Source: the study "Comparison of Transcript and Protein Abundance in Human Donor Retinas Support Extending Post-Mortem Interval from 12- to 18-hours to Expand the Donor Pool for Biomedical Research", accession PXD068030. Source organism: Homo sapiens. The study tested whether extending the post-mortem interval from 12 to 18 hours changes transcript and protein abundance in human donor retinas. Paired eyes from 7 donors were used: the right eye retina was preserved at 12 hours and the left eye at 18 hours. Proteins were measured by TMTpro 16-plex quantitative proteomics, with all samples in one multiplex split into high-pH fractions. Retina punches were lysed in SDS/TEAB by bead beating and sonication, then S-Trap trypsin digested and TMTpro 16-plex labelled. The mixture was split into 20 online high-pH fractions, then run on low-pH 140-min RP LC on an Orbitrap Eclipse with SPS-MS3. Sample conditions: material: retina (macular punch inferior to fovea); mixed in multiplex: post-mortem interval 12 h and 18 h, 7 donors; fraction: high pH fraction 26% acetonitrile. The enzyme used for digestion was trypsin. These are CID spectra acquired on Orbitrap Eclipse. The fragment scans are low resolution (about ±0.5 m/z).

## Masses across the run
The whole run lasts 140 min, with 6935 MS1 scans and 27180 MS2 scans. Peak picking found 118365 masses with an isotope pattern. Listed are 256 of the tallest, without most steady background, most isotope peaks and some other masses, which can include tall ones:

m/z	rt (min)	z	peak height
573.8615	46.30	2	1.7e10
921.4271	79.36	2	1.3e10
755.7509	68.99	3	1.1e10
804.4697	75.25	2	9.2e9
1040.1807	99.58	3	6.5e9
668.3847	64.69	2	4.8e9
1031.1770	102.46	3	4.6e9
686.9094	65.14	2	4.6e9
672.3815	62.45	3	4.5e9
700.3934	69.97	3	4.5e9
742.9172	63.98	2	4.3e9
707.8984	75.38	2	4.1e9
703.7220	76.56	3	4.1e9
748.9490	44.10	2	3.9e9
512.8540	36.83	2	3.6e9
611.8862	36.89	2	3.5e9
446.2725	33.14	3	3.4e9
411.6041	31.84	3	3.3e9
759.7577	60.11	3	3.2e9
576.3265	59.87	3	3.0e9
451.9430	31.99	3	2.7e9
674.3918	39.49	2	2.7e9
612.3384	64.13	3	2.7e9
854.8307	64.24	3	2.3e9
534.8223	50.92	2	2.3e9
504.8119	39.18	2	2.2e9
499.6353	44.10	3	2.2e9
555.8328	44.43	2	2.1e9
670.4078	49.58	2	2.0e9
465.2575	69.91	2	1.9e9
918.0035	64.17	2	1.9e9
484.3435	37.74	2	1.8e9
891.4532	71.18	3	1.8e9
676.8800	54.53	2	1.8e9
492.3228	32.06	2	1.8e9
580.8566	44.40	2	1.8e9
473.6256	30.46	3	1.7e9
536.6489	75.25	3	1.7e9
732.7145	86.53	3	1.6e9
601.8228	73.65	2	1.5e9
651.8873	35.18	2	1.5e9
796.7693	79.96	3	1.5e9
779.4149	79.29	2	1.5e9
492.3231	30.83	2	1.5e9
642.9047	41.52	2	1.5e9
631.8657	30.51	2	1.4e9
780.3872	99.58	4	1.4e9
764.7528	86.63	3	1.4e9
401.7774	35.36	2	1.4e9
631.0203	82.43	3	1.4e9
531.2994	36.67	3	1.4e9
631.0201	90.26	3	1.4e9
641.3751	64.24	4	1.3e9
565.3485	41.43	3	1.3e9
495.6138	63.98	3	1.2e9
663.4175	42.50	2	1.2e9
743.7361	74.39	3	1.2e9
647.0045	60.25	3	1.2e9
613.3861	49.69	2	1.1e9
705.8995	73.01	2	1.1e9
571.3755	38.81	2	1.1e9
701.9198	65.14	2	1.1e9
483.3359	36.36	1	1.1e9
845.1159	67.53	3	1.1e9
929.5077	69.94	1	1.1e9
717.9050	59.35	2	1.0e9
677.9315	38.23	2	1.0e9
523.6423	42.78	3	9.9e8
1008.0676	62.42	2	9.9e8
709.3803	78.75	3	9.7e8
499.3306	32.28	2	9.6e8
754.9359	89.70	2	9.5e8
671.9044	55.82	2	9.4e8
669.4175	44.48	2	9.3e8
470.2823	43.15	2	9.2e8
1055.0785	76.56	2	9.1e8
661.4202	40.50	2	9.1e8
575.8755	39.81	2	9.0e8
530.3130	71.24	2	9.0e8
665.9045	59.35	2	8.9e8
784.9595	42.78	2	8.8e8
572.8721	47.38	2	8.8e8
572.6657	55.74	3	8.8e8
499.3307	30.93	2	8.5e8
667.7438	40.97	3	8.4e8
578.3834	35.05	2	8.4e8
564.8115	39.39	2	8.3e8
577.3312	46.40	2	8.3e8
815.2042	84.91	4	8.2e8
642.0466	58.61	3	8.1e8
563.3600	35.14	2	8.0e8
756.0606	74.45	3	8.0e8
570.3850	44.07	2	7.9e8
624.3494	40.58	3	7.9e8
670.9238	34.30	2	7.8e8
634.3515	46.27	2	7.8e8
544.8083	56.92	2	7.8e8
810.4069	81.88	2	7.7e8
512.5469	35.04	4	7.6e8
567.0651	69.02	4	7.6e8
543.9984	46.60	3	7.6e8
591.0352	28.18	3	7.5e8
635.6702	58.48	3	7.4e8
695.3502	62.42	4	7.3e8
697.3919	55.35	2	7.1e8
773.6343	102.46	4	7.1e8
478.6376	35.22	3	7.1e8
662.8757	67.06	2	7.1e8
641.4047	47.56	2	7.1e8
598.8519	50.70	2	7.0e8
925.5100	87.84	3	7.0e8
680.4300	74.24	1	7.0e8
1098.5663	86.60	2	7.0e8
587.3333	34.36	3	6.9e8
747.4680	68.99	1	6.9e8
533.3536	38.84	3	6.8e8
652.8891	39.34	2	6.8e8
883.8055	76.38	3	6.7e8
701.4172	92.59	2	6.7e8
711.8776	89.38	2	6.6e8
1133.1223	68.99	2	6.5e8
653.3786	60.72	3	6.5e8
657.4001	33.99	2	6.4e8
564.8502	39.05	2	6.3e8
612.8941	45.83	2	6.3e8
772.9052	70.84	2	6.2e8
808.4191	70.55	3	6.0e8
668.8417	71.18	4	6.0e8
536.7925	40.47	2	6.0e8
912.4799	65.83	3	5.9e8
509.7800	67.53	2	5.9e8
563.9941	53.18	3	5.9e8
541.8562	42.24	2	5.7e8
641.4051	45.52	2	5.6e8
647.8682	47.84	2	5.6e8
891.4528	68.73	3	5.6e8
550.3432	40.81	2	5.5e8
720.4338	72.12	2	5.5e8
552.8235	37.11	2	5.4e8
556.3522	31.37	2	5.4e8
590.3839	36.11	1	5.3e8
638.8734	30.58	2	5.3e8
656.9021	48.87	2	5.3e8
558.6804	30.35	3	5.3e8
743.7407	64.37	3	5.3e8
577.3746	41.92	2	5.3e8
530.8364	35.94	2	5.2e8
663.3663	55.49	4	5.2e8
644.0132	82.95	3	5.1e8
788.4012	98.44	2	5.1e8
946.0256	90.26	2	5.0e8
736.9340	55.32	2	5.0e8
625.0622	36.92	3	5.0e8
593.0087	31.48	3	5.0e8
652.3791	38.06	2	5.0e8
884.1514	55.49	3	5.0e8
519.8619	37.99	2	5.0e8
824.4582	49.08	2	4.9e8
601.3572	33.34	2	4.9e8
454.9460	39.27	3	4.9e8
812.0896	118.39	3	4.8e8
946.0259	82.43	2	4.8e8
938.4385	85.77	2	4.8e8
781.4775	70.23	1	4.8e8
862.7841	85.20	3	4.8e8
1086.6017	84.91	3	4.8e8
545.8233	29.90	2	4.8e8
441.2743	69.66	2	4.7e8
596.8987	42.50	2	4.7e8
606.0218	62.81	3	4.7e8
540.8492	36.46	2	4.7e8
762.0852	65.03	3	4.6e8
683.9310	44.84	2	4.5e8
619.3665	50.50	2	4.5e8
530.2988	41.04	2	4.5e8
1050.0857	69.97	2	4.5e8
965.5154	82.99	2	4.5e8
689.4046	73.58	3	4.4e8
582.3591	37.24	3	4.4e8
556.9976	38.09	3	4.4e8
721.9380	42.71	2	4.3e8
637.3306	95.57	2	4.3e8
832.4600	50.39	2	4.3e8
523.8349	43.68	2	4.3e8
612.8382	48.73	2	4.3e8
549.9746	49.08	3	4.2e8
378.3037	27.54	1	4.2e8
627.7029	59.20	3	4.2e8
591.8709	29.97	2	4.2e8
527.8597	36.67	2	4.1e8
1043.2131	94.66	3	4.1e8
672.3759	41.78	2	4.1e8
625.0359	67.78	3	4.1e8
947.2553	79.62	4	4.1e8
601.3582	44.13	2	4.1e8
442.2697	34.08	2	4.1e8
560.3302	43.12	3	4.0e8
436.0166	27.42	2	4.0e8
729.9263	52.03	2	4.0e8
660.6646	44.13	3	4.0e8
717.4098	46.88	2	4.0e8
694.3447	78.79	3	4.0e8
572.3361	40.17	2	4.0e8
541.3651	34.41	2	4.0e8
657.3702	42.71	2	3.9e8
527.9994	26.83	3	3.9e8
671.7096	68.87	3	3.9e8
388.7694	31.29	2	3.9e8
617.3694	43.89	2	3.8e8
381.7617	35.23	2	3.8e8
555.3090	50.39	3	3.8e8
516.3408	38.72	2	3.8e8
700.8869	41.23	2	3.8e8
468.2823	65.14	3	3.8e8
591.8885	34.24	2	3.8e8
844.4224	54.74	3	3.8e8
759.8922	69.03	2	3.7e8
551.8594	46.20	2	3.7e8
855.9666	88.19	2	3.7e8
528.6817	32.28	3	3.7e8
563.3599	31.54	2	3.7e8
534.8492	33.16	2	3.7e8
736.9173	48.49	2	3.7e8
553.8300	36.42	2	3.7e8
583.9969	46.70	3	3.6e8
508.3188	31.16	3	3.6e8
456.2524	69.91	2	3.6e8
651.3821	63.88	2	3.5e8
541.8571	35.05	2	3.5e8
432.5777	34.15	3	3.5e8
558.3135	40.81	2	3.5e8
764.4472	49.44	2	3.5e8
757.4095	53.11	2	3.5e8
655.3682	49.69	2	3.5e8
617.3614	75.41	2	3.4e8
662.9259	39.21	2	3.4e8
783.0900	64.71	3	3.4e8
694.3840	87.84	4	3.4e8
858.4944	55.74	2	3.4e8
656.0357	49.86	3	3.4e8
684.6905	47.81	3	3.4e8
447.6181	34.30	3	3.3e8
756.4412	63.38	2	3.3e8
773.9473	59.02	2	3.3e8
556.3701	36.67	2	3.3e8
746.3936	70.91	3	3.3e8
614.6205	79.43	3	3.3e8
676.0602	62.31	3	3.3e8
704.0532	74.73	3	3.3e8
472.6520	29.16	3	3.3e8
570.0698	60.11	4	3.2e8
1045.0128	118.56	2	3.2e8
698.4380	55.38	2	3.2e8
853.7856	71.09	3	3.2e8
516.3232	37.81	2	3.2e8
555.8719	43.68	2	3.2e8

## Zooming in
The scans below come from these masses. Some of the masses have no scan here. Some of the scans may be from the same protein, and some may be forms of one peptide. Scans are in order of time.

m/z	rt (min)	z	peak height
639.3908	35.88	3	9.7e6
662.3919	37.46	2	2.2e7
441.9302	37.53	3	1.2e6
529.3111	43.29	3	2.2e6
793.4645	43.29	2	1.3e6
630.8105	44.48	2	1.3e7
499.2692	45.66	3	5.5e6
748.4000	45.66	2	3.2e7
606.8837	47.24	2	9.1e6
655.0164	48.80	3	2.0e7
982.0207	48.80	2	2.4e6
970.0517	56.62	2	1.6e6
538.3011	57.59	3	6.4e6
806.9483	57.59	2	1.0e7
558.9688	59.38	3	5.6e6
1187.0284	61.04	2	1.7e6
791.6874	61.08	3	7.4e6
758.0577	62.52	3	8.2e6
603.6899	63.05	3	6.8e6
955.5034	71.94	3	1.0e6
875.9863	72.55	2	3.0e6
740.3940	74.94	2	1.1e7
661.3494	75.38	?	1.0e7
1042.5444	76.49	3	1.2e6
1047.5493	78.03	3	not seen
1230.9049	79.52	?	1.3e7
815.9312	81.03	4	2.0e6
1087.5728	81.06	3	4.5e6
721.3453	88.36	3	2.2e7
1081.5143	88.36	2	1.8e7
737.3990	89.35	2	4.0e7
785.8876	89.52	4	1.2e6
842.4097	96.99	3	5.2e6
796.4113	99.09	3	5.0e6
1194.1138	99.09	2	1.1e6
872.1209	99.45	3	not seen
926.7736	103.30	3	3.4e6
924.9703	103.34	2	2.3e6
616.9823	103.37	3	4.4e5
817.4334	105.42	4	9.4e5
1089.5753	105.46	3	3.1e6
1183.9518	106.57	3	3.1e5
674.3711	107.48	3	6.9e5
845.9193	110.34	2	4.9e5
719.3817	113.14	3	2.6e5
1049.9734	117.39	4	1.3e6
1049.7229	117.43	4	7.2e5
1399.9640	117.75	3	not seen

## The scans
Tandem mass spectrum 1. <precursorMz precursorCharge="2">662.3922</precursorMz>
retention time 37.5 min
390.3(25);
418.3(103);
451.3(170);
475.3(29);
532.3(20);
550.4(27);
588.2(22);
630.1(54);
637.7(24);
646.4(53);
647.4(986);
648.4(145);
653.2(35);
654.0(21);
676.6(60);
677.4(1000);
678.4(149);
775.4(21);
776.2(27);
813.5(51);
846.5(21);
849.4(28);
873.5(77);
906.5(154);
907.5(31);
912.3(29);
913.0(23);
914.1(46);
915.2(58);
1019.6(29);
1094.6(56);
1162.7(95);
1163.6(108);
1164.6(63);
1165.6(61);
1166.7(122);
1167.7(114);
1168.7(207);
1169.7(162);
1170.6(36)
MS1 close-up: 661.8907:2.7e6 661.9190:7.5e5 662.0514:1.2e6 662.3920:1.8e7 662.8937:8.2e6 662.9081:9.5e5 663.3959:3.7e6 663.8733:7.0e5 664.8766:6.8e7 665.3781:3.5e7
Sequence: (+304.21)-LGGDPEK(+304.21)
Match confidence: 99%
Peak identities:
  677.4 y3+
  647.4 b4+
  451.3 y1+
  906.5 y6+
  678.4 y3+ isotope
  648.4 b4+ isotope
  418.3 b1+
  873.5 b6+
  907.5 y6+ isotope
  475.3 b2+
  849.4 y5+
  390.3 a1+
  775.4 y4-NH3+
  532.3 b3+

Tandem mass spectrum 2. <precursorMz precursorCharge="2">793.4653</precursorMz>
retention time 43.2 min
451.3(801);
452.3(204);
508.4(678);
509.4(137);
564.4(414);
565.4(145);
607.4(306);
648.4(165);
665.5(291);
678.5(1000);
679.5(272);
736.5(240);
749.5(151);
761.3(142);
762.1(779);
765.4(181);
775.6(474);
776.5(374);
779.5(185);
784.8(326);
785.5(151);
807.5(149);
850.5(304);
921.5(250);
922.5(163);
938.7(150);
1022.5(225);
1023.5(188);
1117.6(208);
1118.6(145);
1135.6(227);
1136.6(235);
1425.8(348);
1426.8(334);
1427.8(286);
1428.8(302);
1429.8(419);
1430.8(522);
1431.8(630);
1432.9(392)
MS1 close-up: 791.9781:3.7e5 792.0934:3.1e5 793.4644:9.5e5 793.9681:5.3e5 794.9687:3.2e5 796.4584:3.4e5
Sequence: (+304.21)-TNQMAATIK(+304.21)
Match confidence: 99%
Peak identities:
  451.3 y1+
  564.4 y2+
  784.8 precursor-H2O++
  850.5 b5+
  665.5 y3+
  921.5 b6+
  736.5 y4+
  1135.6 b8+
  1022.5 b7+
  1117.6 b8-H2O+
  452.3 y1+ isotope
  779.5 b4+
  648.4 b3+
  922.5 b6+ isotope
  938.7 y6+
  807.5 y5+
  565.4 y2+ isotope

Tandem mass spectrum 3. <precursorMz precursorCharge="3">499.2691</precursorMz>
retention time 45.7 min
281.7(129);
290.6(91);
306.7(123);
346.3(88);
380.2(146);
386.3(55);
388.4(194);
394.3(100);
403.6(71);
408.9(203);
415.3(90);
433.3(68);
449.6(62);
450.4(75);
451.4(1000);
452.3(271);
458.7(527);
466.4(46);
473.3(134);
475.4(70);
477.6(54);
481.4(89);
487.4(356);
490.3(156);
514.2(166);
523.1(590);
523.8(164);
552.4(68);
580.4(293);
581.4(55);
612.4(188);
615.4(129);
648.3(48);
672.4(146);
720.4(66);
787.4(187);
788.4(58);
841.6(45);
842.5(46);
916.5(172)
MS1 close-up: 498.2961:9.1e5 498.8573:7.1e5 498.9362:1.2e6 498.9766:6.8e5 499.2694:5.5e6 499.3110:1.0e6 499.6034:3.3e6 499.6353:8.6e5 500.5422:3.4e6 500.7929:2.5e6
Sequence: (+304.21)-FYGDEEK(+304.21)
Match confidence: 99%
Peak identities:
  451.4 y1+
  523.1 y6++
  458.7 b5++
  580.4 y2+
  787.4 b4+
  916.5 b5+
  672.4 b3+
  615.4 b2+
  394.3 b4++
  433.3 y1-H2O+
  788.4 b4+ isotope
  581.4 y2+ isotope

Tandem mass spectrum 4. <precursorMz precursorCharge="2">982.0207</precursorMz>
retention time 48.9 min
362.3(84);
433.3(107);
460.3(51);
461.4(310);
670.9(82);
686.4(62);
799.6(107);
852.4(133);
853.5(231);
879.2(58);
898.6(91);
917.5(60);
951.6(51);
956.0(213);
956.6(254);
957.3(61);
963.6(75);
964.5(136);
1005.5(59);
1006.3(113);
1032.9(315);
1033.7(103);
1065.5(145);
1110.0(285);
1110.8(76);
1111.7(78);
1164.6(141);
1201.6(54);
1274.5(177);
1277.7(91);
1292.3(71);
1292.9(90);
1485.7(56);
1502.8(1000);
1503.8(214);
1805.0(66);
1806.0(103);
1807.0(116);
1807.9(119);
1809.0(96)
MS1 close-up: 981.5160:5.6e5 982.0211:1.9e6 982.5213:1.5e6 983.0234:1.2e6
Sequence: (+304.21)-GVPGAIVNVSSQC(+57.02)SQR
Match confidence: 90%
Peak identities:
  1502.8 y14+
  461.4 b2+
  1503.8 y14+ isotope
  1065.5 y9+
  1164.6 y10+
  852.4 y7+
  433.3 a2+
  799.6 b6+
  1277.7 y11+
  898.6 b7+
  362.3 b1+
  1111.7 b9+
  686.4 b5+
  1485.7 y14-NH3+
  951.6 y8+

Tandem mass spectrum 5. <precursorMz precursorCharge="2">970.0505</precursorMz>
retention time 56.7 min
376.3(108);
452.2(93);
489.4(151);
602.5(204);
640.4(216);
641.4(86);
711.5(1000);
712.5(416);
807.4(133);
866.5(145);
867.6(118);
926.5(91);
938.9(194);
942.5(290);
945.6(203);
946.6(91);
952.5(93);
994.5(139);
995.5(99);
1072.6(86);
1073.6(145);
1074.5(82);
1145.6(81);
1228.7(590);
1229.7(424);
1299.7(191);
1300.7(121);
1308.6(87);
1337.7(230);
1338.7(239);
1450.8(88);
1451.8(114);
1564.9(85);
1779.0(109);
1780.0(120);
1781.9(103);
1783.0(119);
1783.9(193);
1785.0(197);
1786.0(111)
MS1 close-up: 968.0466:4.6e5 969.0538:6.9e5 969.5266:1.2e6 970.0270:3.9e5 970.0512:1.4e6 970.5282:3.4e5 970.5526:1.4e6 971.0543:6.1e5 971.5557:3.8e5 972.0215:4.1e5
Sequence: (+304.21)-ALIGATNPADAPPGTIR
Match confidence: 90%
Peak identities:
  711.5 y7+
  1228.7 b10+
  1229.7 b10+ isotope
  712.5 y7+ isotope
  1338.7 y14+ isotope
  1337.7 y14+
  640.4 y6+
  602.5 b3+
  945.6 b7+
  1299.7 b11+
  489.4 b2+
  994.5 y10+
  1300.7 b11+ isotope
  376.3 b1+
  995.5 y10+ isotope
  946.6 b7+ isotope
  1450.8 y15+

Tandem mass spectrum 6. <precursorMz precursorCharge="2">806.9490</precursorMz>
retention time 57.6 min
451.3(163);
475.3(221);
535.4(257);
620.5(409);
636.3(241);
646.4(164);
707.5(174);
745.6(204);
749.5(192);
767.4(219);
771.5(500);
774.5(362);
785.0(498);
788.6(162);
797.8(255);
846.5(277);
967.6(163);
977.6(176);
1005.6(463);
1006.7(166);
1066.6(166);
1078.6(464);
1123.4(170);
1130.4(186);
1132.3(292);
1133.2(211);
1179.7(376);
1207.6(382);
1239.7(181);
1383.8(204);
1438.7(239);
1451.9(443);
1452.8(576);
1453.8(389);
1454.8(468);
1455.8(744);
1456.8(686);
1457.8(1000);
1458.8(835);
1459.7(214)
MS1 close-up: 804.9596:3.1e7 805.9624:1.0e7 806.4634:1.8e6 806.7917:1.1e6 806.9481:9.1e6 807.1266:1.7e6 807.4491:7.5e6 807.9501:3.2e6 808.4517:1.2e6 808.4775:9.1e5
Sequence: (+304.21)-TETMTVSSLAIR
Match confidence: 99%
Peak identities:
  1078.6 y10+
  1207.6 y11+
  846.5 y8+
  535.4 b2+
  797.8 precursor-H2O++
  636.3 b3+
  1438.7 b11+
  767.4 b4+
  745.6 y7+
  749.5 b4-H2O+
  977.6 y9+
  646.4 y6+
  967.6 b6+

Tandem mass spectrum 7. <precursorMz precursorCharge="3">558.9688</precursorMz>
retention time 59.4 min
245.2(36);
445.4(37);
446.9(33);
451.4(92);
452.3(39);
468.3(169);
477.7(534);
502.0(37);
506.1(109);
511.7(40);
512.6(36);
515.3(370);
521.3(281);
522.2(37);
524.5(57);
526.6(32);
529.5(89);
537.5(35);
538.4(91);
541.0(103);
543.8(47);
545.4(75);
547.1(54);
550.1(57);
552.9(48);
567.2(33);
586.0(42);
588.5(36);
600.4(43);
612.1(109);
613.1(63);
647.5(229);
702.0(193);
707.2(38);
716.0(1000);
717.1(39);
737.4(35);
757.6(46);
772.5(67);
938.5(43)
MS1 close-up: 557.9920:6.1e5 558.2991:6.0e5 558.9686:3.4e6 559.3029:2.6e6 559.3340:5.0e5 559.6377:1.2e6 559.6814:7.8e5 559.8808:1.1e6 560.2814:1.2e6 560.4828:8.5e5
Sequence: (+304.21)-YVGGQEHFAHLL
Match confidence: 99%
Peak identities:
  716.0 b10++
  477.7 b10+++
  515.3 b11+++
  647.5 b9++
  468.3 b1+
  612.1 b8++
  538.4 b7++
  529.5 b7-H2O++
  772.5 b11++
  938.5 b6+
  600.4 y5+
  245.2 y2+
  737.4 y6+
  526.6 y9++

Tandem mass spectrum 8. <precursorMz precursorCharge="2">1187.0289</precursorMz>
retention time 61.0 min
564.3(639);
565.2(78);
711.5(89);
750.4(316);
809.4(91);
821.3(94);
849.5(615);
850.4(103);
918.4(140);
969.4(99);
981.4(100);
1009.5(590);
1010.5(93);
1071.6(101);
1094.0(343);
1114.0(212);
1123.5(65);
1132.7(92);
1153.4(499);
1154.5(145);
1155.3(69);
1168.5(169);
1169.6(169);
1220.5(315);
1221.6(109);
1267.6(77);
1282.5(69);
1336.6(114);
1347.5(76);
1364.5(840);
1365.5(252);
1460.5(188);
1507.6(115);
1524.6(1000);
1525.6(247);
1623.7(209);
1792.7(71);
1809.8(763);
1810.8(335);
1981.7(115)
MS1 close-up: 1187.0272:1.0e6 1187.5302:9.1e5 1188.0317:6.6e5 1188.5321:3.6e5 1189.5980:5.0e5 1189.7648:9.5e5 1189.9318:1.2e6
Sequence: (+304.21)-SGDWVC(+57.02)PNPSC(+57.02)GNMNFAR
Match confidence: 99%
Peak identities:
  1524.6 y13+
  1364.5 y12+
  1809.8 y15+
  564.3 b3+
  849.5 b5+
  1009.5 b6+
  1153.4 y10+
  1810.8 y15+ isotope
  750.4 b4+
  1220.5 b8+
  1365.5 y12+ isotope
  1525.6 y13+ isotope
  1623.7 y14+
  1154.5 y10+ isotope
  1507.6 y13-NH3+
  1981.7 y17+
  1221.6 b8+ isotope
  850.4 b5+ isotope
  981.4 a6+
  969.4 y8+
  821.3 a5+
  1010.5 b6+ isotope
  809.4 y7+
  565.2 b3+ isotope
  1267.6 y11+
  1347.5 y12-NH3+
  1792.7 y15-NH3+

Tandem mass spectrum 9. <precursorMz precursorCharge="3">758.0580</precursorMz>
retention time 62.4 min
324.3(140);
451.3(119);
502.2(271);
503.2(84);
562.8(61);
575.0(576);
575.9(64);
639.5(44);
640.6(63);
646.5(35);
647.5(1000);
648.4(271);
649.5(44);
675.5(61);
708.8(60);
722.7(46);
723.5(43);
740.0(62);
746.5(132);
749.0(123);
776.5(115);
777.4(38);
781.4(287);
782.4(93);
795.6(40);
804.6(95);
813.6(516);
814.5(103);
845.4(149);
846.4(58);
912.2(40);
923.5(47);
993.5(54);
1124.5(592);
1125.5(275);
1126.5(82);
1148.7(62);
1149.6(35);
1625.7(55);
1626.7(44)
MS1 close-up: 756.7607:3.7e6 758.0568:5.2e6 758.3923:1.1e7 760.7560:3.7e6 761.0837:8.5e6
Sequence: (+304.21)-GAC(+57.02)STPDMPQFEPVK(+304.21)
Match confidence: 99%
Peak identities:
  647.5 y3+
  1124.5 b8+
  575.0 y7++
  813.6 b12++
  781.4 b5+
  1125.5 b8+ isotope
  648.4 y3+ isotope
  324.3 y3++
  746.5 y10++
  749.0 b11++
  451.3 y1+
  776.5 y4+
  804.6 b12-H2O++
  782.4 b5+ isotope
  640.6 y8++
  1148.7 y7+
  740.0 b11-H2O++
  675.5 b10++
  562.8 b8++
  1625.7 b12+
  993.5 b7+
  923.5 y5+
  1626.7 b12+ isotope
  777.4 y4+ isotope
  1149.6 y7+ isotope

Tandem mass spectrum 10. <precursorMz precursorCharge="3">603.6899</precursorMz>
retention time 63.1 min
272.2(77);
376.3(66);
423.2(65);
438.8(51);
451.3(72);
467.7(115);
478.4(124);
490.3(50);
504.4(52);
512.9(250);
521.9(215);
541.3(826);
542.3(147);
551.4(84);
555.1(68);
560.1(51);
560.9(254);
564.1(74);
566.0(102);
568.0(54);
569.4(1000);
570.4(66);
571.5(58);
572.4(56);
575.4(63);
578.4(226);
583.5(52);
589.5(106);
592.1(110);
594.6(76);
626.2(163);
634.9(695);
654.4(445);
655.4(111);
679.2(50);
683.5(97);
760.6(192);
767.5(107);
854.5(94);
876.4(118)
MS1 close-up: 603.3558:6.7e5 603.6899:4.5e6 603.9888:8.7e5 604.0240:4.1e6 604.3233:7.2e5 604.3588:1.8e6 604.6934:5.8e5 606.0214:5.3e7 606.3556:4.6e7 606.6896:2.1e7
Sequence: (+304.21)-APPIDR(+0.98)SILPTAPR
Match confidence: 80%
Peak identities:
  569.4 b8-H2O++
  541.3 y5+
  634.9 b9++
  654.4 y6+
  512.9 b7-H2O++
  578.4 b8++
  521.9 b7++
  760.6 b12-H2O++
  542.3 y5+ isotope
  478.4 b6++
  655.4 y6+ isotope
  767.5 y7+
  683.5 b4+
  854.5 y8+
  272.2 y2+
  376.3 b1+

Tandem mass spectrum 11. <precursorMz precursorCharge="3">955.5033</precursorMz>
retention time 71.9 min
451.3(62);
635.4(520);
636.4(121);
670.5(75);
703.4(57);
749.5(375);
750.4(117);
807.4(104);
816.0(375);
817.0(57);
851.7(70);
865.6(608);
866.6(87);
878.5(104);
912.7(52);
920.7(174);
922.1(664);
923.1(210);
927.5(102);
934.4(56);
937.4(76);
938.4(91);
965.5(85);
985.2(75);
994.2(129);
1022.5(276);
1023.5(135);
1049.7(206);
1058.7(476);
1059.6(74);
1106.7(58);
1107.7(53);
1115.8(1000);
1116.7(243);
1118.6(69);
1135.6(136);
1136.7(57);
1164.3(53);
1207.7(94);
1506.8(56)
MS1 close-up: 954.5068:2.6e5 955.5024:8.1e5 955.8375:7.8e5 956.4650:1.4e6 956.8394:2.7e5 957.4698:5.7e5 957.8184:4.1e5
Sequence: (+304.21)-LHVC(+57.02)EVDSLSADVLGSENPSK(+304.21)
Match confidence: 90%
Peak identities:
  1115.8 b18++
  922.1 b14++
  865.6 b13++
  635.4 y3+
  1058.7 b17++
  749.5 y4+
  816.0 b12++
  1022.5 y7+
  1049.7 b17-H2O++
  1135.6 y8+
  1023.5 y7+ isotope
  994.2 b16++
  750.4 y4+ isotope
  878.5 y5+
  1207.7 b20++
  965.5 y6+
  985.2 b16-H2O++
  1118.6 y8-NH3+
  451.3 y1+
  1136.7 y8+ isotope
  1164.3 b19++

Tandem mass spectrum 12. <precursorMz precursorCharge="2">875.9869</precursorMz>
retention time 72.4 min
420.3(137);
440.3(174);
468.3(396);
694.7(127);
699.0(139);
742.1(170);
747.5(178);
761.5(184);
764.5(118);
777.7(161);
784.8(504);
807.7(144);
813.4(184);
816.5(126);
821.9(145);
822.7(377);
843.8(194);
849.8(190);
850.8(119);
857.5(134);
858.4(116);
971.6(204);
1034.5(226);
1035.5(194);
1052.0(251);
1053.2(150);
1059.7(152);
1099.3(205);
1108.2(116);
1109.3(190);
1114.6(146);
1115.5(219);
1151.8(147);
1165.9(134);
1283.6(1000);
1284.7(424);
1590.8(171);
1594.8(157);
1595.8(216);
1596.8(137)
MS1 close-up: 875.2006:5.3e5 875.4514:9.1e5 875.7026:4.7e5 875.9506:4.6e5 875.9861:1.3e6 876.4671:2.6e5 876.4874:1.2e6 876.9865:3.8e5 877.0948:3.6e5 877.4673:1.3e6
Sequence: (+304.21)-YPSVLNLNEELR
Match confidence: 60%
Peak identities:
  1283.6 y11+
  1284.7 y11+ isotope
  468.3 b1+
  440.3 a1+

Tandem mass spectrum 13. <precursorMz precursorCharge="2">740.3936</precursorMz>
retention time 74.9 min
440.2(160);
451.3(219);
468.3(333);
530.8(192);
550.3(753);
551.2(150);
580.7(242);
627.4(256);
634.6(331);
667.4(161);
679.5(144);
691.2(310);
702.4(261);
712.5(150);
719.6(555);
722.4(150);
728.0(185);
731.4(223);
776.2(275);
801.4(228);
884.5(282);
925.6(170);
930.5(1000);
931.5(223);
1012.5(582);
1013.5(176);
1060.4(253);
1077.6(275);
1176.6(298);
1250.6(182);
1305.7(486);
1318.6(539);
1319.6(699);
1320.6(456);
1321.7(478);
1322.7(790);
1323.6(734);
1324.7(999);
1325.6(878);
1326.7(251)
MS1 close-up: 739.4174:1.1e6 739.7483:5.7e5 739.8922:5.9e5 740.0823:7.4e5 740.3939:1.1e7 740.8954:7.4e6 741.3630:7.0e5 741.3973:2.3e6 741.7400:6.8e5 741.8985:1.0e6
Sequence: (+304.21)-YSFVEFVER
Match confidence: 99%
Peak identities:
  930.5 b5+
  550.3 y4+
  1012.5 y8+
  1305.7 b8+
  468.3 b1+
  1176.6 b7+
  1077.6 b6+
  702.4 b3+
  801.4 b4+
  931.5 b5+ isotope
  731.4 precursor-H2O++
  1013.5 y8+ isotope
  925.6 y7+
  440.2 a1+
  551.2 y4+ isotope
  679.5 y5+

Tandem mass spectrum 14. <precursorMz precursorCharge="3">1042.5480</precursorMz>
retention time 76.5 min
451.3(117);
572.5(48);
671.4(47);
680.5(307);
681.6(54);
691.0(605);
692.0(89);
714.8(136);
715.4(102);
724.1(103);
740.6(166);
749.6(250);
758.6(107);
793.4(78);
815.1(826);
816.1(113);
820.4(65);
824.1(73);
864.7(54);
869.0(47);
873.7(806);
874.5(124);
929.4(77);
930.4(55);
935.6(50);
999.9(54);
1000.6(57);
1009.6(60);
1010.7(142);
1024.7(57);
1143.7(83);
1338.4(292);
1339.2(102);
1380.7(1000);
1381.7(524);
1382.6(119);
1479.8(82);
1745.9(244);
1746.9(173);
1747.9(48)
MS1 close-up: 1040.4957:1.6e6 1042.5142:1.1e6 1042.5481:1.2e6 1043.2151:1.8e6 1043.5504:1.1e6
Sequence: (+304.21)-AQNSDPILDTSSLVPGC(+57.02)SSVDNIK(+304.21)
Match confidence: 90%
Peak identities:
  1380.7 y10+
  815.1 b13-H2O++
  873.7 b14++
  691.0 y10++
  1381.7 y10+ isotope
  680.5 b10++
  1338.4 b23++
  1745.9 b14+
  1746.9 b14+ isotope
  740.6 y11++
  451.3 y1+
  758.6 b12-H2O++
  724.1 b11++
  1143.7 b8+
  1479.8 y11+
  793.4 y4+
  824.1 b13++
  820.4 b5+
  864.7 b14-H2O++
  572.5 b8++

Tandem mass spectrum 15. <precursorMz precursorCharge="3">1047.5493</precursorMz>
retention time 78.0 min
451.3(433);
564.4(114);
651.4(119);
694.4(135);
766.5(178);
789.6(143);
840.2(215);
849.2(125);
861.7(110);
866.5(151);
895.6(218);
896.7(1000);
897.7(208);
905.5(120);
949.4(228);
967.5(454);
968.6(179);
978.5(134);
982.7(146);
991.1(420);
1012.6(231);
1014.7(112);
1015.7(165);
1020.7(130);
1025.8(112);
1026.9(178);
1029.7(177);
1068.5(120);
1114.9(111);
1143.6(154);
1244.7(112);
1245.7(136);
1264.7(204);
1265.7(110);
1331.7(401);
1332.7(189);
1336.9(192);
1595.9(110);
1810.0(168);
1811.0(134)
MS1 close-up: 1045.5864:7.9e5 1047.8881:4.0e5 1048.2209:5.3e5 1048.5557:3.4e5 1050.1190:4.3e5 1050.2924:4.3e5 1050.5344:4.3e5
Sequence: (+304.21)-EFIATTPSITTETISTTM(+15.99)EN(+0.98)SLK(+304.21)
Match confidence: 99%
Peak identities:
  896.7 b14-H2O++
  967.5 b6+
  451.3 y1+
  1331.7 y9+
  895.6 y5+
  840.2 b13-H2O++
  1264.7 b9+
  1336.9 b22-H2O++
  1332.7 y9+ isotope
  968.6 b6+ isotope
  766.5 y4+
  1810.0 b14+
  1143.6 y7+
  866.5 b5+
  789.6 b12-H2O++
  1245.7 b20++
  694.4 b3+
  1811.0 b14+ isotope
  849.2 b13++
  905.5 b14++
  651.4 y3+
  564.4 y2+
  1244.7 y8+
  1114.9 b18-H2O++
  1595.9 b12+
  1265.7 b9+ isotope

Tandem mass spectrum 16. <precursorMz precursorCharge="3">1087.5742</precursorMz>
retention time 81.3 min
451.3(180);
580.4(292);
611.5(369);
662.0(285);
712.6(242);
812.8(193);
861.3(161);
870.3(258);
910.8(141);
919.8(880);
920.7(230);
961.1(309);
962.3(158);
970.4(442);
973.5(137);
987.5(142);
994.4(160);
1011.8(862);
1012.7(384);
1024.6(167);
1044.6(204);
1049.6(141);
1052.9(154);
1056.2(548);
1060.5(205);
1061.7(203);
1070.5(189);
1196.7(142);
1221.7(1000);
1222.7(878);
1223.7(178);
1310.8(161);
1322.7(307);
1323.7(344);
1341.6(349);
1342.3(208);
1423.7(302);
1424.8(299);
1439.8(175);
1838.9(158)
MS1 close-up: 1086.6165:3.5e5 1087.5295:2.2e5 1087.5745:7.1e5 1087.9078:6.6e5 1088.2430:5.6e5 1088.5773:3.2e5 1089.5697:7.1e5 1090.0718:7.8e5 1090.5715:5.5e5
Sequence: (+304.21)-LQSLDTSFLEQGDVTTPTSEQVEK(+304.21)
Match confidence: 90%
Peak identities:
  1221.7 y8+
  919.8 b14++
  1222.7 y8+ isotope
  1011.8 b16-H2O++
  970.4 b15++
  611.5 y8++
  1341.6 b22++
  961.1 b15-H2O++
  1322.7 y9+
  1423.7 y10+
  1424.8 y10+ isotope
  580.4 y2+
  662.0 y9++
  870.3 b13++
  712.6 y10++
  1060.5 b17-H2O++ or b17-NH3++
  812.8 b12++
  451.3 y1+
  861.3 b13-H2O++ or b5+
  1196.7 b8+
  1049.6 b7+
  910.8 b14-H2O++

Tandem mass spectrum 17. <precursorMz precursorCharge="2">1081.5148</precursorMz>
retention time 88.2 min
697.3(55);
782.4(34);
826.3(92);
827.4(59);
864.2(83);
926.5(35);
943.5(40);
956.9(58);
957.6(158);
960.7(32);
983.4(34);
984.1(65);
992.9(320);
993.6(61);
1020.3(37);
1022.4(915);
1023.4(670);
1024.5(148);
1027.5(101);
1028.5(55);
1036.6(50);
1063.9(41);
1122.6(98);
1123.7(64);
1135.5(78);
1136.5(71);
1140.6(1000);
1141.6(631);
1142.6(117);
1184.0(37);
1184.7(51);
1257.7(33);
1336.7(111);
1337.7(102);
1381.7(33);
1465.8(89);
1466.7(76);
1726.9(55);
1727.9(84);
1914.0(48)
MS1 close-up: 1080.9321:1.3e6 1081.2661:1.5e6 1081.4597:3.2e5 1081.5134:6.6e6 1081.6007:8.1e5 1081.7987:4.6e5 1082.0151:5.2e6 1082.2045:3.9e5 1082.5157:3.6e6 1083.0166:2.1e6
Sequence: (+304.21)-SGMTTGSTLPVEGGFWAC(+57.02)
Match confidence: 90%
Peak identities:
  1140.6 b9+
  1022.4 y9+
  1023.4 y9+ isotope
  1141.6 b9+ isotope
  1336.7 b11+
  1337.7 b11+ isotope
  1027.5 b8+
  1122.6 b9-H2O+
  826.3 y7+
  1465.8 b12+
  1135.5 y10+
  1466.7 b12+ isotope
  1136.5 y10+ isotope
  1123.7 b9-H2O+ isotope
  827.4 y7+ isotope
  1726.9 b15+
  697.3 y6+
  1028.5 b8+ isotope
  926.5 b7+
  782.4 b5+

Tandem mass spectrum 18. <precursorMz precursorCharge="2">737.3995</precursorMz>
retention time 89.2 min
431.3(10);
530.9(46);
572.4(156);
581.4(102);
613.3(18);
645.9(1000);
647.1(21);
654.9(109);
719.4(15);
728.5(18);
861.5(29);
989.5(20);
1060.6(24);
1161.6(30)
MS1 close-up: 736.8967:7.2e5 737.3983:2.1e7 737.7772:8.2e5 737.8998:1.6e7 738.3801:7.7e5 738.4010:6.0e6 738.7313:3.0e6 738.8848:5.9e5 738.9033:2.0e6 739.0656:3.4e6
Sequence: (+304.21)-SVQEIQATFF
Match confidence: 90%
Peak identities:
  1161.6 b8+
  861.5 b5+
  1060.6 b7+
  989.5 b6+
  613.3 y5+

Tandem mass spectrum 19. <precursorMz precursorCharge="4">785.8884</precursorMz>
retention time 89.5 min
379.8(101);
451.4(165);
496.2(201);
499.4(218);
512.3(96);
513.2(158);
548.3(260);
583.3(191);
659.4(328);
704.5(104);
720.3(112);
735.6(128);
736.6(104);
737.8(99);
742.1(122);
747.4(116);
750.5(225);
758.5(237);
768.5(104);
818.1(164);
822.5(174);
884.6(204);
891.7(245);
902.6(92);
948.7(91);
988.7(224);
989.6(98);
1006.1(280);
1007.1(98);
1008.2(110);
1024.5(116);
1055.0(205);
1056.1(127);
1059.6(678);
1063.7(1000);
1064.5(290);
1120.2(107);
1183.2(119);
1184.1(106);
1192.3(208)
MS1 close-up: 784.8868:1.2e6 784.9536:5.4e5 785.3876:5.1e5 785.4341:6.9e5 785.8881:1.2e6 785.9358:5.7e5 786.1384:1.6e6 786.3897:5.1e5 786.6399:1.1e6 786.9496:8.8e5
Sequence: (+304.21)-IAGLVGSIDNDFC(+57.02)GTDMTIGTDSALHR
Match confidence: 90%
Peak identities:
  1063.7 y19++
  659.4 b4+
  1006.1 y18++
  891.7 y16++
  758.5 b5+
  1192.3 y22++
  884.6 b7-H2O+
  496.2 y4+
  583.3 y5+
  818.1 y15++
  1120.2 y20++
  902.6 b7+
  948.7 y17++

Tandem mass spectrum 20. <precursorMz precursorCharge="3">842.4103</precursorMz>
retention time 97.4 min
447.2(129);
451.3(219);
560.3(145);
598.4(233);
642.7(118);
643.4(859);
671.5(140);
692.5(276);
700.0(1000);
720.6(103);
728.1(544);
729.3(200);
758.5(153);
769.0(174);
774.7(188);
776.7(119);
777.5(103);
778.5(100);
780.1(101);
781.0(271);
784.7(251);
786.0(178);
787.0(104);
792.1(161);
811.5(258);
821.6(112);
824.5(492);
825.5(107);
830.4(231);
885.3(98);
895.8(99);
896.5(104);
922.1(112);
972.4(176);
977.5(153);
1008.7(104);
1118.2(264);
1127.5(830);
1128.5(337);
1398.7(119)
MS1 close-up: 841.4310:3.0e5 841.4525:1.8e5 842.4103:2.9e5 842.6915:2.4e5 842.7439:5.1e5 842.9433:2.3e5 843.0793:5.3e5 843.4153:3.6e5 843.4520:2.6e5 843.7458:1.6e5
Sequence: unassigned

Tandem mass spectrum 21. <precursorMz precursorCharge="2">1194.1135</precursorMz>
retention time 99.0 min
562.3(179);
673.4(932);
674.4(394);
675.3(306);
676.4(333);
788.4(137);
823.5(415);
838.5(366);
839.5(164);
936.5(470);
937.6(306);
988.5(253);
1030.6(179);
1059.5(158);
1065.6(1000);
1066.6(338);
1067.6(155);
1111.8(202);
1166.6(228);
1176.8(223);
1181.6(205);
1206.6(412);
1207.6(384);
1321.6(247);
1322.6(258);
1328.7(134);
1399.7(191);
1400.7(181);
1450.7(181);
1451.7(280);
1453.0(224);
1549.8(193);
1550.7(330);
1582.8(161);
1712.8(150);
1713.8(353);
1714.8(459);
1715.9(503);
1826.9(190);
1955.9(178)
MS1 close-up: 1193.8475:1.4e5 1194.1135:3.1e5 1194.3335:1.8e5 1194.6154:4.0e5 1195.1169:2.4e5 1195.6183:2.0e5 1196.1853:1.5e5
Sequence: (+304.21)-QELYVEDFASIDWLAQR
Match confidence: 99%
Peak identities:
  673.4 y5+
  1715.9 b12+ isotope
  1714.8 b12+
  1206.6 y10+
  674.4 y5+ isotope
  1207.6 y10+ isotope
  838.5 b4+
  988.5 y8+
  1321.6 y11+
  1181.6 b7+
  1549.8 y13+
  1399.7 b9+
  1400.7 b9+ isotope
  1450.7 y12+
  562.3 b2+
  839.5 b4+ isotope
  1582.8 b11-NH3+
  1059.5 y9+
  1712.8 y14+
  788.4 y6+
  1328.7 b8+

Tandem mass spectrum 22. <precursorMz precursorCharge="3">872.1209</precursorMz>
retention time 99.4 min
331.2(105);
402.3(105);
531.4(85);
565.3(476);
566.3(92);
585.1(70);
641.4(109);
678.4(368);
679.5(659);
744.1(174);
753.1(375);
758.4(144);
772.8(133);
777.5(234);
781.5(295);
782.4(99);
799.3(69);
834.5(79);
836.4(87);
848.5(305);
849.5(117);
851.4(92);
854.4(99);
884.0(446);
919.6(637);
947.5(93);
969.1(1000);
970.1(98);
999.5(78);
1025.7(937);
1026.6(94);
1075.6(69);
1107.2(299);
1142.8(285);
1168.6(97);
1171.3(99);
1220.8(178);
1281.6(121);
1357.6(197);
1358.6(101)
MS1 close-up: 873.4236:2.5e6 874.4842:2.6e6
Sequence: (+304.21)-Q(+0.98)GQYSPMAIEEQVAVIYAGVR
Match confidence: 80%
Next best: (+304.21)-QGQ(+0.98)YSPMAIEEQVAVIYAGVR 15%
The peaks do not settle the modification site.
Peak identities, taking the likeliest candidate:
  969.1 b15++
  1025.7 b16++
  919.6 b14++
  565.3 y5+
  884.0 b13++
  678.4 y6+
  848.5 y8+
  1107.2 b17++
  1142.8 b18++
  777.5 y7+
  1220.8 b20++
  1281.6 b9+
  849.5 y8+ isotope
  641.4 b9++
  331.2 y3+
  402.3 y4+
  1171.3 b19++
  1168.6 b8+
  947.5 y9+
  851.4 b5-H2O+
  566.3 y5+ isotope
  834.5 b12++
  585.1 b8++
  1075.6 y10+

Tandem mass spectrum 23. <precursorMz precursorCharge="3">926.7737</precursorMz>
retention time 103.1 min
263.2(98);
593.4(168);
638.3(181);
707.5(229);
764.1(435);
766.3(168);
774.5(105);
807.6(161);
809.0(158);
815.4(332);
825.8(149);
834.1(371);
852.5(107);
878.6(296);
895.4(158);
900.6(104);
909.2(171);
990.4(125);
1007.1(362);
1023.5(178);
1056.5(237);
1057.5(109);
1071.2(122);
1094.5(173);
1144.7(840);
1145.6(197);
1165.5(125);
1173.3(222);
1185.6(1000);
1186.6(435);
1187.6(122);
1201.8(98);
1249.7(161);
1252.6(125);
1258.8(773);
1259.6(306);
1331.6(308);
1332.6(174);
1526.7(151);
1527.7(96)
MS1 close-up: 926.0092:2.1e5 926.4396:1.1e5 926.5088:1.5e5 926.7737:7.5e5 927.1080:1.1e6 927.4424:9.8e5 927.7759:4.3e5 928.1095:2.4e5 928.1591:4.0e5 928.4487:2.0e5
Sequence: (+304.21)-MYTDIQEPMLSAAQEQFGGNPF
Match confidence: 99%
Peak identities:
  1185.6 b7+
  1144.7 b17++
  1258.8 b20++
  1186.6 b7+ isotope
  764.1 b10++
  834.1 b12-H2O++
  1007.1 b15++
  815.4 b4+
  878.6 b13++
  1056.5 b6+
  707.5 b9++
  1173.3 b18++
  638.3 y6+
  1023.5 y9+
  1094.5 y10+
  593.4 b7++
  766.3 y7+
  1249.7 b20-H2O++
  807.6 b11++
  895.4 y8+
  1526.7 b10+
  1252.6 y12+
  1165.5 y11+
  1071.2 b16++
  1057.5 b6+ isotope
  900.6 a5+
  263.2 y2+
  1201.8 b19++
  1527.7 b10+ isotope

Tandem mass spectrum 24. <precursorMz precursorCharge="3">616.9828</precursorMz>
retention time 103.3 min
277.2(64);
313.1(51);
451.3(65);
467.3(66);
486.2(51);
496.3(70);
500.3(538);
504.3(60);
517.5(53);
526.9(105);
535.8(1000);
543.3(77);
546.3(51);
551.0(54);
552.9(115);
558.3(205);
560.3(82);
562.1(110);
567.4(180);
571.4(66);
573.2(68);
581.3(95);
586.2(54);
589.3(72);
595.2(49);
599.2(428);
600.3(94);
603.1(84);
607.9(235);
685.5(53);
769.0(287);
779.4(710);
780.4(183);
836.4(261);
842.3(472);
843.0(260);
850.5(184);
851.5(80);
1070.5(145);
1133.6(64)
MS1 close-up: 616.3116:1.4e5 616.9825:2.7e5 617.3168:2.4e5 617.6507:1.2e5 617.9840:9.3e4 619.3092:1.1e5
Sequence: (+304.21)-TLDSDYAPLQQFF
Match confidence: 90%
Peak identities:
  535.8 b7++
  779.4 y6+
  500.3 b6++
  842.3 b12++
  769.0 b11++
  836.4 b5+
  850.5 y7+
  780.4 y6+ isotope
  1070.5 b7+
  526.9 b7-H2O++
  851.5 y7+ isotope
  313.1 y2+

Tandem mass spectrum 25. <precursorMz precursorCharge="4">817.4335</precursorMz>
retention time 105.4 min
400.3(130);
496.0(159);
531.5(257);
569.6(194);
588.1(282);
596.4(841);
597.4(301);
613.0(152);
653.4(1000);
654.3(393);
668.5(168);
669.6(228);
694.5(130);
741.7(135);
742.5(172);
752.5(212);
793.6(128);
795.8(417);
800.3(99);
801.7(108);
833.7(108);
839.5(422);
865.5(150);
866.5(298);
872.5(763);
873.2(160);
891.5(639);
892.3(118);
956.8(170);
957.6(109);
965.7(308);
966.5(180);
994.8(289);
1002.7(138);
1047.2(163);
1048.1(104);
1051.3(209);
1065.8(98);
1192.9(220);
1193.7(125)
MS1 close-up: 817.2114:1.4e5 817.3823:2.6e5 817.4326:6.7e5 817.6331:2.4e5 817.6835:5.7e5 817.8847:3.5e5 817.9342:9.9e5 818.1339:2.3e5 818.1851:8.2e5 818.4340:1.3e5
Sequence: (+304.21)-IIYVGSAESEEYDQVLDSVLVGPVPAGR
Match confidence: 90%
Peak identities:
  653.4 y7+
  596.4 y6+
  654.3 y7+ isotope
  597.4 y6+ isotope
  994.8 b15++
  531.5 b2+
  752.5 y8+
  1051.3 b16++
  613.0 b9++
  865.5 y9+
  400.3 y4+
  694.5 b3+
  793.6 b4+
  1065.8 y20++

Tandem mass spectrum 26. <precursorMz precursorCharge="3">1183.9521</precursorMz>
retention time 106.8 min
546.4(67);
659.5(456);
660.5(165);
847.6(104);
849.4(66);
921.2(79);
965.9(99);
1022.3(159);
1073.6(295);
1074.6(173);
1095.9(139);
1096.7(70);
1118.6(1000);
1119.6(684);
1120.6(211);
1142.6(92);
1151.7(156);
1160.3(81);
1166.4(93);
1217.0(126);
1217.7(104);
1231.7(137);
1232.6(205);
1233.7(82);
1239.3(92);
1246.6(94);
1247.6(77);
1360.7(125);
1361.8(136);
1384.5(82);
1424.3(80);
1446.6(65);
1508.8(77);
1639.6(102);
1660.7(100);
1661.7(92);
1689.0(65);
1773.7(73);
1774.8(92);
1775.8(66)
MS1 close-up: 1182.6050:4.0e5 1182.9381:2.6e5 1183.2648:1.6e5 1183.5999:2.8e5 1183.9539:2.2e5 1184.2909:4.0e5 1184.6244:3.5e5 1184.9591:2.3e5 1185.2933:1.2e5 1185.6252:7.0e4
Sequence: (+304.21)-QLLPESTPAGNQEMELFELPATYEIGIVR
Match confidence: 90%
Peak identities:
  1118.6 y10+
  1119.6 y10+ isotope
  659.5 b3+
  1073.6 b7+
  1074.6 b7+ isotope
  660.5 b3+ isotope
  1022.3 b16++
  1095.9 b17++
  1231.7 y11+
  1217.0 b19++
  1360.7 y12+
  965.9 b15++
  1239.3 y22++
  1160.3 b18++
  546.4 b2+
  849.4 y7+
  1446.6 y26++

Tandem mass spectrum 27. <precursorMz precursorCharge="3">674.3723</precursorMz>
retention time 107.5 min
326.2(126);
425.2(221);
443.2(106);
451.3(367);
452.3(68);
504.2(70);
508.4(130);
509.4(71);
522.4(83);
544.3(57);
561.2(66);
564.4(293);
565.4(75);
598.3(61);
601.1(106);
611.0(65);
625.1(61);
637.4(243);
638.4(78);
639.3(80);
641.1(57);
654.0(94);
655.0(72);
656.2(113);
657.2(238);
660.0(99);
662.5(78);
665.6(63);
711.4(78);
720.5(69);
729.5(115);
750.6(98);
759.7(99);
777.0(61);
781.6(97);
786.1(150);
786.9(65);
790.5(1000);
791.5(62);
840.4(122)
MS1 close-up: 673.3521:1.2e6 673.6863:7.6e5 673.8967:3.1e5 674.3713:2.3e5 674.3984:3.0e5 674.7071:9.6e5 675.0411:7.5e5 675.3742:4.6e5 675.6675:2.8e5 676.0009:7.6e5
Sequence: (+42.01)-MDQSGMEIPVTLIIK(+304.21)
Match confidence: 98%
Peak identities:
  790.5 y4+
  451.3 y1+
  564.4 y2+
  786.1 b14++
  729.5 b13++
  601.1 y8++
  759.7 y11++
  750.6 y11-H2O++
  565.4 y2+ isotope
  504.2 b4+
  720.5 b13-H2O++
  452.3 y1+ isotope
  561.2 b5+
  665.6 y9++
  791.5 y4+ isotope
  777.0 b14-H2O++

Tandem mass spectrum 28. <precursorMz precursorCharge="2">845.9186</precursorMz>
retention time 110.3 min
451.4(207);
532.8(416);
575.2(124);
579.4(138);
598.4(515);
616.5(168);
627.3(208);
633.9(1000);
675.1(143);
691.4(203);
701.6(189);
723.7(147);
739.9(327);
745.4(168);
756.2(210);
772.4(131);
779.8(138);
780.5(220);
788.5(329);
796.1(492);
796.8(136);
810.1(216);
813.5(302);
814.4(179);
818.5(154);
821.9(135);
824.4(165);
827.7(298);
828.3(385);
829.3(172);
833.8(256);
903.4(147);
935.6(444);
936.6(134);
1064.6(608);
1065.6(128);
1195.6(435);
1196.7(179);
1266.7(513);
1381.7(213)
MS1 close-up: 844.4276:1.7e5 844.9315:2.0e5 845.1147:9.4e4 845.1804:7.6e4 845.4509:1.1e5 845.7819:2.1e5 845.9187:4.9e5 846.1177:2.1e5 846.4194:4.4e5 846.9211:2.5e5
Sequence: (+304.21)-LEQLFEMADQY
Match confidence: 99%
Peak identities:
  1064.6 b6+
  1266.7 b8+
  935.6 b5+
  1195.6 b7+
  788.5 b4+
  1381.7 b9+
  756.2 y6+
  627.3 y5+
  1196.7 b7+ isotope
  903.4 y7+
  936.6 b5+ isotope
  1065.6 b6+ isotope

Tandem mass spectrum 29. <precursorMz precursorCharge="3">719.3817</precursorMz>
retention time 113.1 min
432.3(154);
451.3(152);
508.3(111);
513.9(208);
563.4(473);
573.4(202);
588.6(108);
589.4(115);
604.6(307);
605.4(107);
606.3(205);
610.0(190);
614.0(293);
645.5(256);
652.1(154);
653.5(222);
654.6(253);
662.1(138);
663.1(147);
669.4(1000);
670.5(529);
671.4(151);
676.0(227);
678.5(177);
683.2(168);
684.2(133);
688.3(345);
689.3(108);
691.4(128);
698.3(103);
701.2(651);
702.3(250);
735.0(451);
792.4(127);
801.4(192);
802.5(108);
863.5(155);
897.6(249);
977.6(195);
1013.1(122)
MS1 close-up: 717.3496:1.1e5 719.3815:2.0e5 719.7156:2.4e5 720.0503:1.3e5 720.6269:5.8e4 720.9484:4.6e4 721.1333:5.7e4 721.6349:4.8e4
Sequence: (+304.21)-AMGSIVYVTEIDPIC(+57.02)AL
Match confidence: 90%
Peak identities:
  669.4 b10-H2O++
  563.4 b8++
  735.0 b11++
  688.3 y6+
  614.0 b9++
  897.6 b14++
  573.4 y5+
  977.6 b15++
  801.4 y7+
  678.5 b10++
  863.5 b6+
  792.4 b12++
  1013.1 b16++
  802.5 y7+ isotope
  689.3 y6+ isotope

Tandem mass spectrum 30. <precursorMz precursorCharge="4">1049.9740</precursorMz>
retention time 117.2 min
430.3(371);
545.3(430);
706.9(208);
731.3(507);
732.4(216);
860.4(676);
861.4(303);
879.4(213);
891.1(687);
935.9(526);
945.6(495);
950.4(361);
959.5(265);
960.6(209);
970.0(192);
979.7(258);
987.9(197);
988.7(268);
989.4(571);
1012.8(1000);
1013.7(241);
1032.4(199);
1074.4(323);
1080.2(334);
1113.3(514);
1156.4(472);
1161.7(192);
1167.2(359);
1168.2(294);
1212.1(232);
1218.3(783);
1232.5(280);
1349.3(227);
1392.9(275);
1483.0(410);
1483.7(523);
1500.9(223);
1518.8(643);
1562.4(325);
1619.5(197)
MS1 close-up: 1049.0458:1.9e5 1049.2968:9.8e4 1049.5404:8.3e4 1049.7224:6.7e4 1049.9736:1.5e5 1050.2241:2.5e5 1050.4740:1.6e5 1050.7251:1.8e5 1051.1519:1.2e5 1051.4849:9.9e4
Sequence: (+304.21)-SMN(+0.98)GALAFVDTSDC(+57.02)TVMNIAEHYMASDVEWDPTGR with an M+1 precursor
Match confidence: 90%
Peak identities:
  860.4 y7+
  989.4 y17++
  731.3 y6+
  545.3 y5+
  1483.0 b24++
  430.3 y4+
  950.4 b7+
  1167.2 b19++
  1074.4 y9+
  861.4 y7+ isotope
  1232.5 y11+
  1392.9 y24++
  959.5 y8+
  1349.3 y23++
  1500.9 y26++
  732.4 y6+ isotope
  879.4 b6+
  706.9 b11++
  1619.5 b27++
  987.9 b16++

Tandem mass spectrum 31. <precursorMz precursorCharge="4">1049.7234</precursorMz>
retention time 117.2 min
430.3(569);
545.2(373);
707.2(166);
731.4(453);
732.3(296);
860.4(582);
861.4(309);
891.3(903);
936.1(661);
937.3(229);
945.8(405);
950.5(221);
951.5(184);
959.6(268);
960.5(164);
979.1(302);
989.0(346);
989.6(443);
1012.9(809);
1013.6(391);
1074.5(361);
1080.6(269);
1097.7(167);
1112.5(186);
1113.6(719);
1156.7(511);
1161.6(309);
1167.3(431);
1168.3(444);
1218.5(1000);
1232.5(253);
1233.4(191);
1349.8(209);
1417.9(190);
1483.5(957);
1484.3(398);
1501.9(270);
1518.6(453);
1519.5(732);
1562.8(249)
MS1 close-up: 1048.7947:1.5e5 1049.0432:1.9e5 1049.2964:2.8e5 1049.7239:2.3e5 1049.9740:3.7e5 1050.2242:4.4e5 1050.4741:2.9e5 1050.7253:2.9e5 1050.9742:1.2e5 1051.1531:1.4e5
Sequence: (+304.21)-SMN(+0.98)GALAFVDTSDC(+57.02)TVMNIAEHYMASDVEWDPTGR
Match confidence: 80%
Peak identities:
  860.4 y7+
  430.3 y4+
  731.4 y6+
  1518.6 b25++
  1167.3 b19++
  545.2 y5+
  1074.5 y9+
  989.0 y17++
  861.4 y7+ isotope
  1161.6 y10+
  1080.6 b8-NH3+
  959.6 y8+
  1232.5 y11+
  950.5 b7+
  1233.4 y11+ isotope
  1097.7 b8+
  707.2 b11++
  960.5 y8+ isotope

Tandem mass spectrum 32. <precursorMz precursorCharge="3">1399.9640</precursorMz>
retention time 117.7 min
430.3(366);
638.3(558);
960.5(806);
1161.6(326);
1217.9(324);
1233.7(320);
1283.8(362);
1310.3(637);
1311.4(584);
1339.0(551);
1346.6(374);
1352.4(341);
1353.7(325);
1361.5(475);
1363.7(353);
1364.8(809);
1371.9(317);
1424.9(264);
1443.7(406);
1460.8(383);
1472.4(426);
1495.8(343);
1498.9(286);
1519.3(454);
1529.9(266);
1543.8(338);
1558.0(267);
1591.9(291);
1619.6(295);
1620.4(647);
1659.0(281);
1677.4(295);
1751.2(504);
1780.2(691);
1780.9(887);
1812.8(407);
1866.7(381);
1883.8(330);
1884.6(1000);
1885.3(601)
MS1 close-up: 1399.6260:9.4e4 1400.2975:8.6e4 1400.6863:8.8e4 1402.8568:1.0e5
Sequence: (+304.21)-SMN(+0.98)GALAFVDTSDC(+57.02)TVMNIAEHYMASDVEWDPTGR with an M+2 precursor
Match confidence: 55%
Peak identities:
  1780.2 y32++
  638.3 b3+
  1751.2 y31++
  430.3 y4+
  1363.7 y12+
  1883.8 b31++
  1161.6 y10+
  1619.6 b27++
  1659.0 y29++

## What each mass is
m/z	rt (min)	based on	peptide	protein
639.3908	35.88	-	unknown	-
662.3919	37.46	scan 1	(+304.21)-LGGDPEK(+304.21)	ACO1 (or a close relative)
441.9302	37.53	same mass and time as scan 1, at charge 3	(+304.21)-LGGDPEK(+304.21)	ACO1 (or a close relative)
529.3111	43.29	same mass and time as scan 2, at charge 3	(+304.21)-TNQMAATIK(+304.21)	RUFY3
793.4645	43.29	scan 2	(+304.21)-TNQMAATIK(+304.21)	RUFY3
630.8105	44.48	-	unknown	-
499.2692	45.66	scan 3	(+304.21)-FYGDEEK(+304.21)	CALR
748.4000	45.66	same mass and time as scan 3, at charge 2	(+304.21)-FYGDEEK(+304.21)	CALR
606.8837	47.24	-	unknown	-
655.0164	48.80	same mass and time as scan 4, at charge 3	(+304.21)-GVPGAIVNVSSQC(+57.02)SQR	DCXR
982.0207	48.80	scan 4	(+304.21)-GVPGAIVNVSSQC(+57.02)SQR	DCXR
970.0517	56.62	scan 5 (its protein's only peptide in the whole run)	(+304.21)-ALIGATNPADAPPGTIR	NME3 (rests on one peptide)
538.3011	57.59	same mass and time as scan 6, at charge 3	(+304.21)-TETMTVSSLAIR	EPB41L1
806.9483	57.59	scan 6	(+304.21)-TETMTVSSLAIR	EPB41L1
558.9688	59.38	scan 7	(+304.21)-YVGGQEHFAHLL	ORM1
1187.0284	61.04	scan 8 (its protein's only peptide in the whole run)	(+304.21)-SGDWVC(+57.02)PNPSC(+57.02)GNMNFAR	TAF15 (rests on one peptide)
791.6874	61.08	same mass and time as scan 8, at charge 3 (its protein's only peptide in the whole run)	(+304.21)-SGDWVC(+57.02)PNPSC(+57.02)GNMNFAR	TAF15 (rests on one peptide)
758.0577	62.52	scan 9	(+304.21)-GAC(+57.02)STPDMPQFEPVK(+304.21)	EPB41L1
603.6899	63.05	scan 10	(+304.21)-APPIDR(+0.98)SILPTAPR (uncertain)	EIF4B, if the peptide is right
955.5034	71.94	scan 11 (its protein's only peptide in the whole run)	(+304.21)-LHVC(+57.02)EVDSLSADVLGSENPSK(+304.21)	NUP85 (rests on one peptide)
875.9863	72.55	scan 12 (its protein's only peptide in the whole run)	(+304.21)-YPSVLNLNEELR (uncertain)	DAAM1, if the peptide is right (rests on one peptide)
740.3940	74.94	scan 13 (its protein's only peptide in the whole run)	(+304.21)-YSFVEFVER	MYO7A (rests on one peptide)
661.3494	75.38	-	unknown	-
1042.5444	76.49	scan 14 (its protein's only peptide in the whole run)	(+304.21)-AQNSDPILDTSSLVPGC(+57.02)SSVDNIK(+304.21)	POLR2M (rests on one peptide)
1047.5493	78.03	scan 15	(+304.21)-EFIATTPSITTETISTTM(+15.99)EN(+0.98)SLK(+304.21)	EPB41L1
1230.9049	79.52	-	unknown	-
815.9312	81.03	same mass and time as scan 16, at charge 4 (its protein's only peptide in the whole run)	(+304.21)-LQSLDTSFLEQGDVTTPTSEQVEK(+304.21)	MVK (rests on one peptide)
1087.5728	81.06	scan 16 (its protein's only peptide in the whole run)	(+304.21)-LQSLDTSFLEQGDVTTPTSEQVEK(+304.21)	MVK (rests on one peptide)
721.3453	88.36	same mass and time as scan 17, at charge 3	(+304.21)-SGMTTGSTLPVEGGFWAC(+57.02)	DCXR
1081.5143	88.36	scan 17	(+304.21)-SGMTTGSTLPVEGGFWAC(+57.02)	DCXR
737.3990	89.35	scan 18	(+304.21)-SVQEIQATFF	ORM1 (or a close relative)
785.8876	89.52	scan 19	(+304.21)-IAGLVGSIDNDFC(+57.02)GTDMTIGTDSALHR	PFKL
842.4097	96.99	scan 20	unknown	-
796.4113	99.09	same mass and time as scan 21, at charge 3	(+304.21)-QELYVEDFASIDWLAQR	LSS
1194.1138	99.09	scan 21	(+304.21)-QELYVEDFASIDWLAQR	LSS
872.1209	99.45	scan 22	(+304.21)-Q(+0.98)GQYSPMAIEEQVAVIYAGVR (site uncertain)	ATP5F1A
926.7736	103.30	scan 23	(+304.21)-MYTDIQEPMLSAAQEQFGGNPF	UBQLN1
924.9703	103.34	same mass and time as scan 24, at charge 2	(+304.21)-TLDSDYAPLQQFF	RUFY3
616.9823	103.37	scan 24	(+304.21)-TLDSDYAPLQQFF	RUFY3
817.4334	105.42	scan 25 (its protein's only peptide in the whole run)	(+304.21)-IIYVGSAESEEYDQVLDSVLVGPVPAGR	ASF1A (rests on one peptide)
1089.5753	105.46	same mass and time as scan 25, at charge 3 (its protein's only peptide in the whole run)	(+304.21)-IIYVGSAESEEYDQVLDSVLVGPVPAGR	ASF1A (rests on one peptide)
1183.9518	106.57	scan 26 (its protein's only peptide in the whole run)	(+304.21)-QLLPESTPAGNQEMELFELPATYEIGIVR	ATP13A3 (rests on one peptide)
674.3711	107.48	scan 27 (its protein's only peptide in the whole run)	(+42.01)-MDQSGMEIPVTLIIK(+304.21)	HERPUD2 (rests on one peptide)
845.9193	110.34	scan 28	(+304.21)-LEQLFEMADQY	CNP
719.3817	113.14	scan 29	(+304.21)-AMGSIVYVTEIDPIC(+57.02)AL	AHCYL2
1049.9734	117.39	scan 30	(+304.21)-SMN(+0.98)GALAFVDTSDC(+57.02)TVMNIAEHYMASDVEWDPTGR with an M+1 precursor	EIF3B
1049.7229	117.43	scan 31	(+304.21)-SMN(+0.98)GALAFVDTSDC(+57.02)TVMNIAEHYMASDVEWDPTGR (uncertain)	EIF3B, if the peptide is right
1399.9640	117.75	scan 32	(+304.21)-SMN(+0.98)GALAFVDTSDC(+57.02)TVMNIAEHYMASDVEWDPTGR with an M+2 precursor (uncertain)	EIF3B, if the peptide is right

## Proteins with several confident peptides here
- Scans 2 and 24: 2 peptides of Protein RUFY3 (RUFY3, Q7L099). These scans cover residues 93-105 and 433-441 of its 469 residues.
- Scans 4 and 17: 2 peptides of L-xylulose reductase (DCXR, Q7Z4W1). These scans cover residues 126-141 and 227-244 of its 244 residues.
- Scans 6, 9 and 15: 3 peptides of Band 4.1-like protein 1 (EPB41L1, Q9H4G0). These scans cover residues 682-708 and 739-761 of its 881 residues.
- Scans 7 and 18: 2 peptides of Alpha-1-acid glycoprotein 1 (ORM1, P02763). These scans cover residues 58-67 and 109-120 of its 201 residues. 1 of the peptides could also come from a close relative.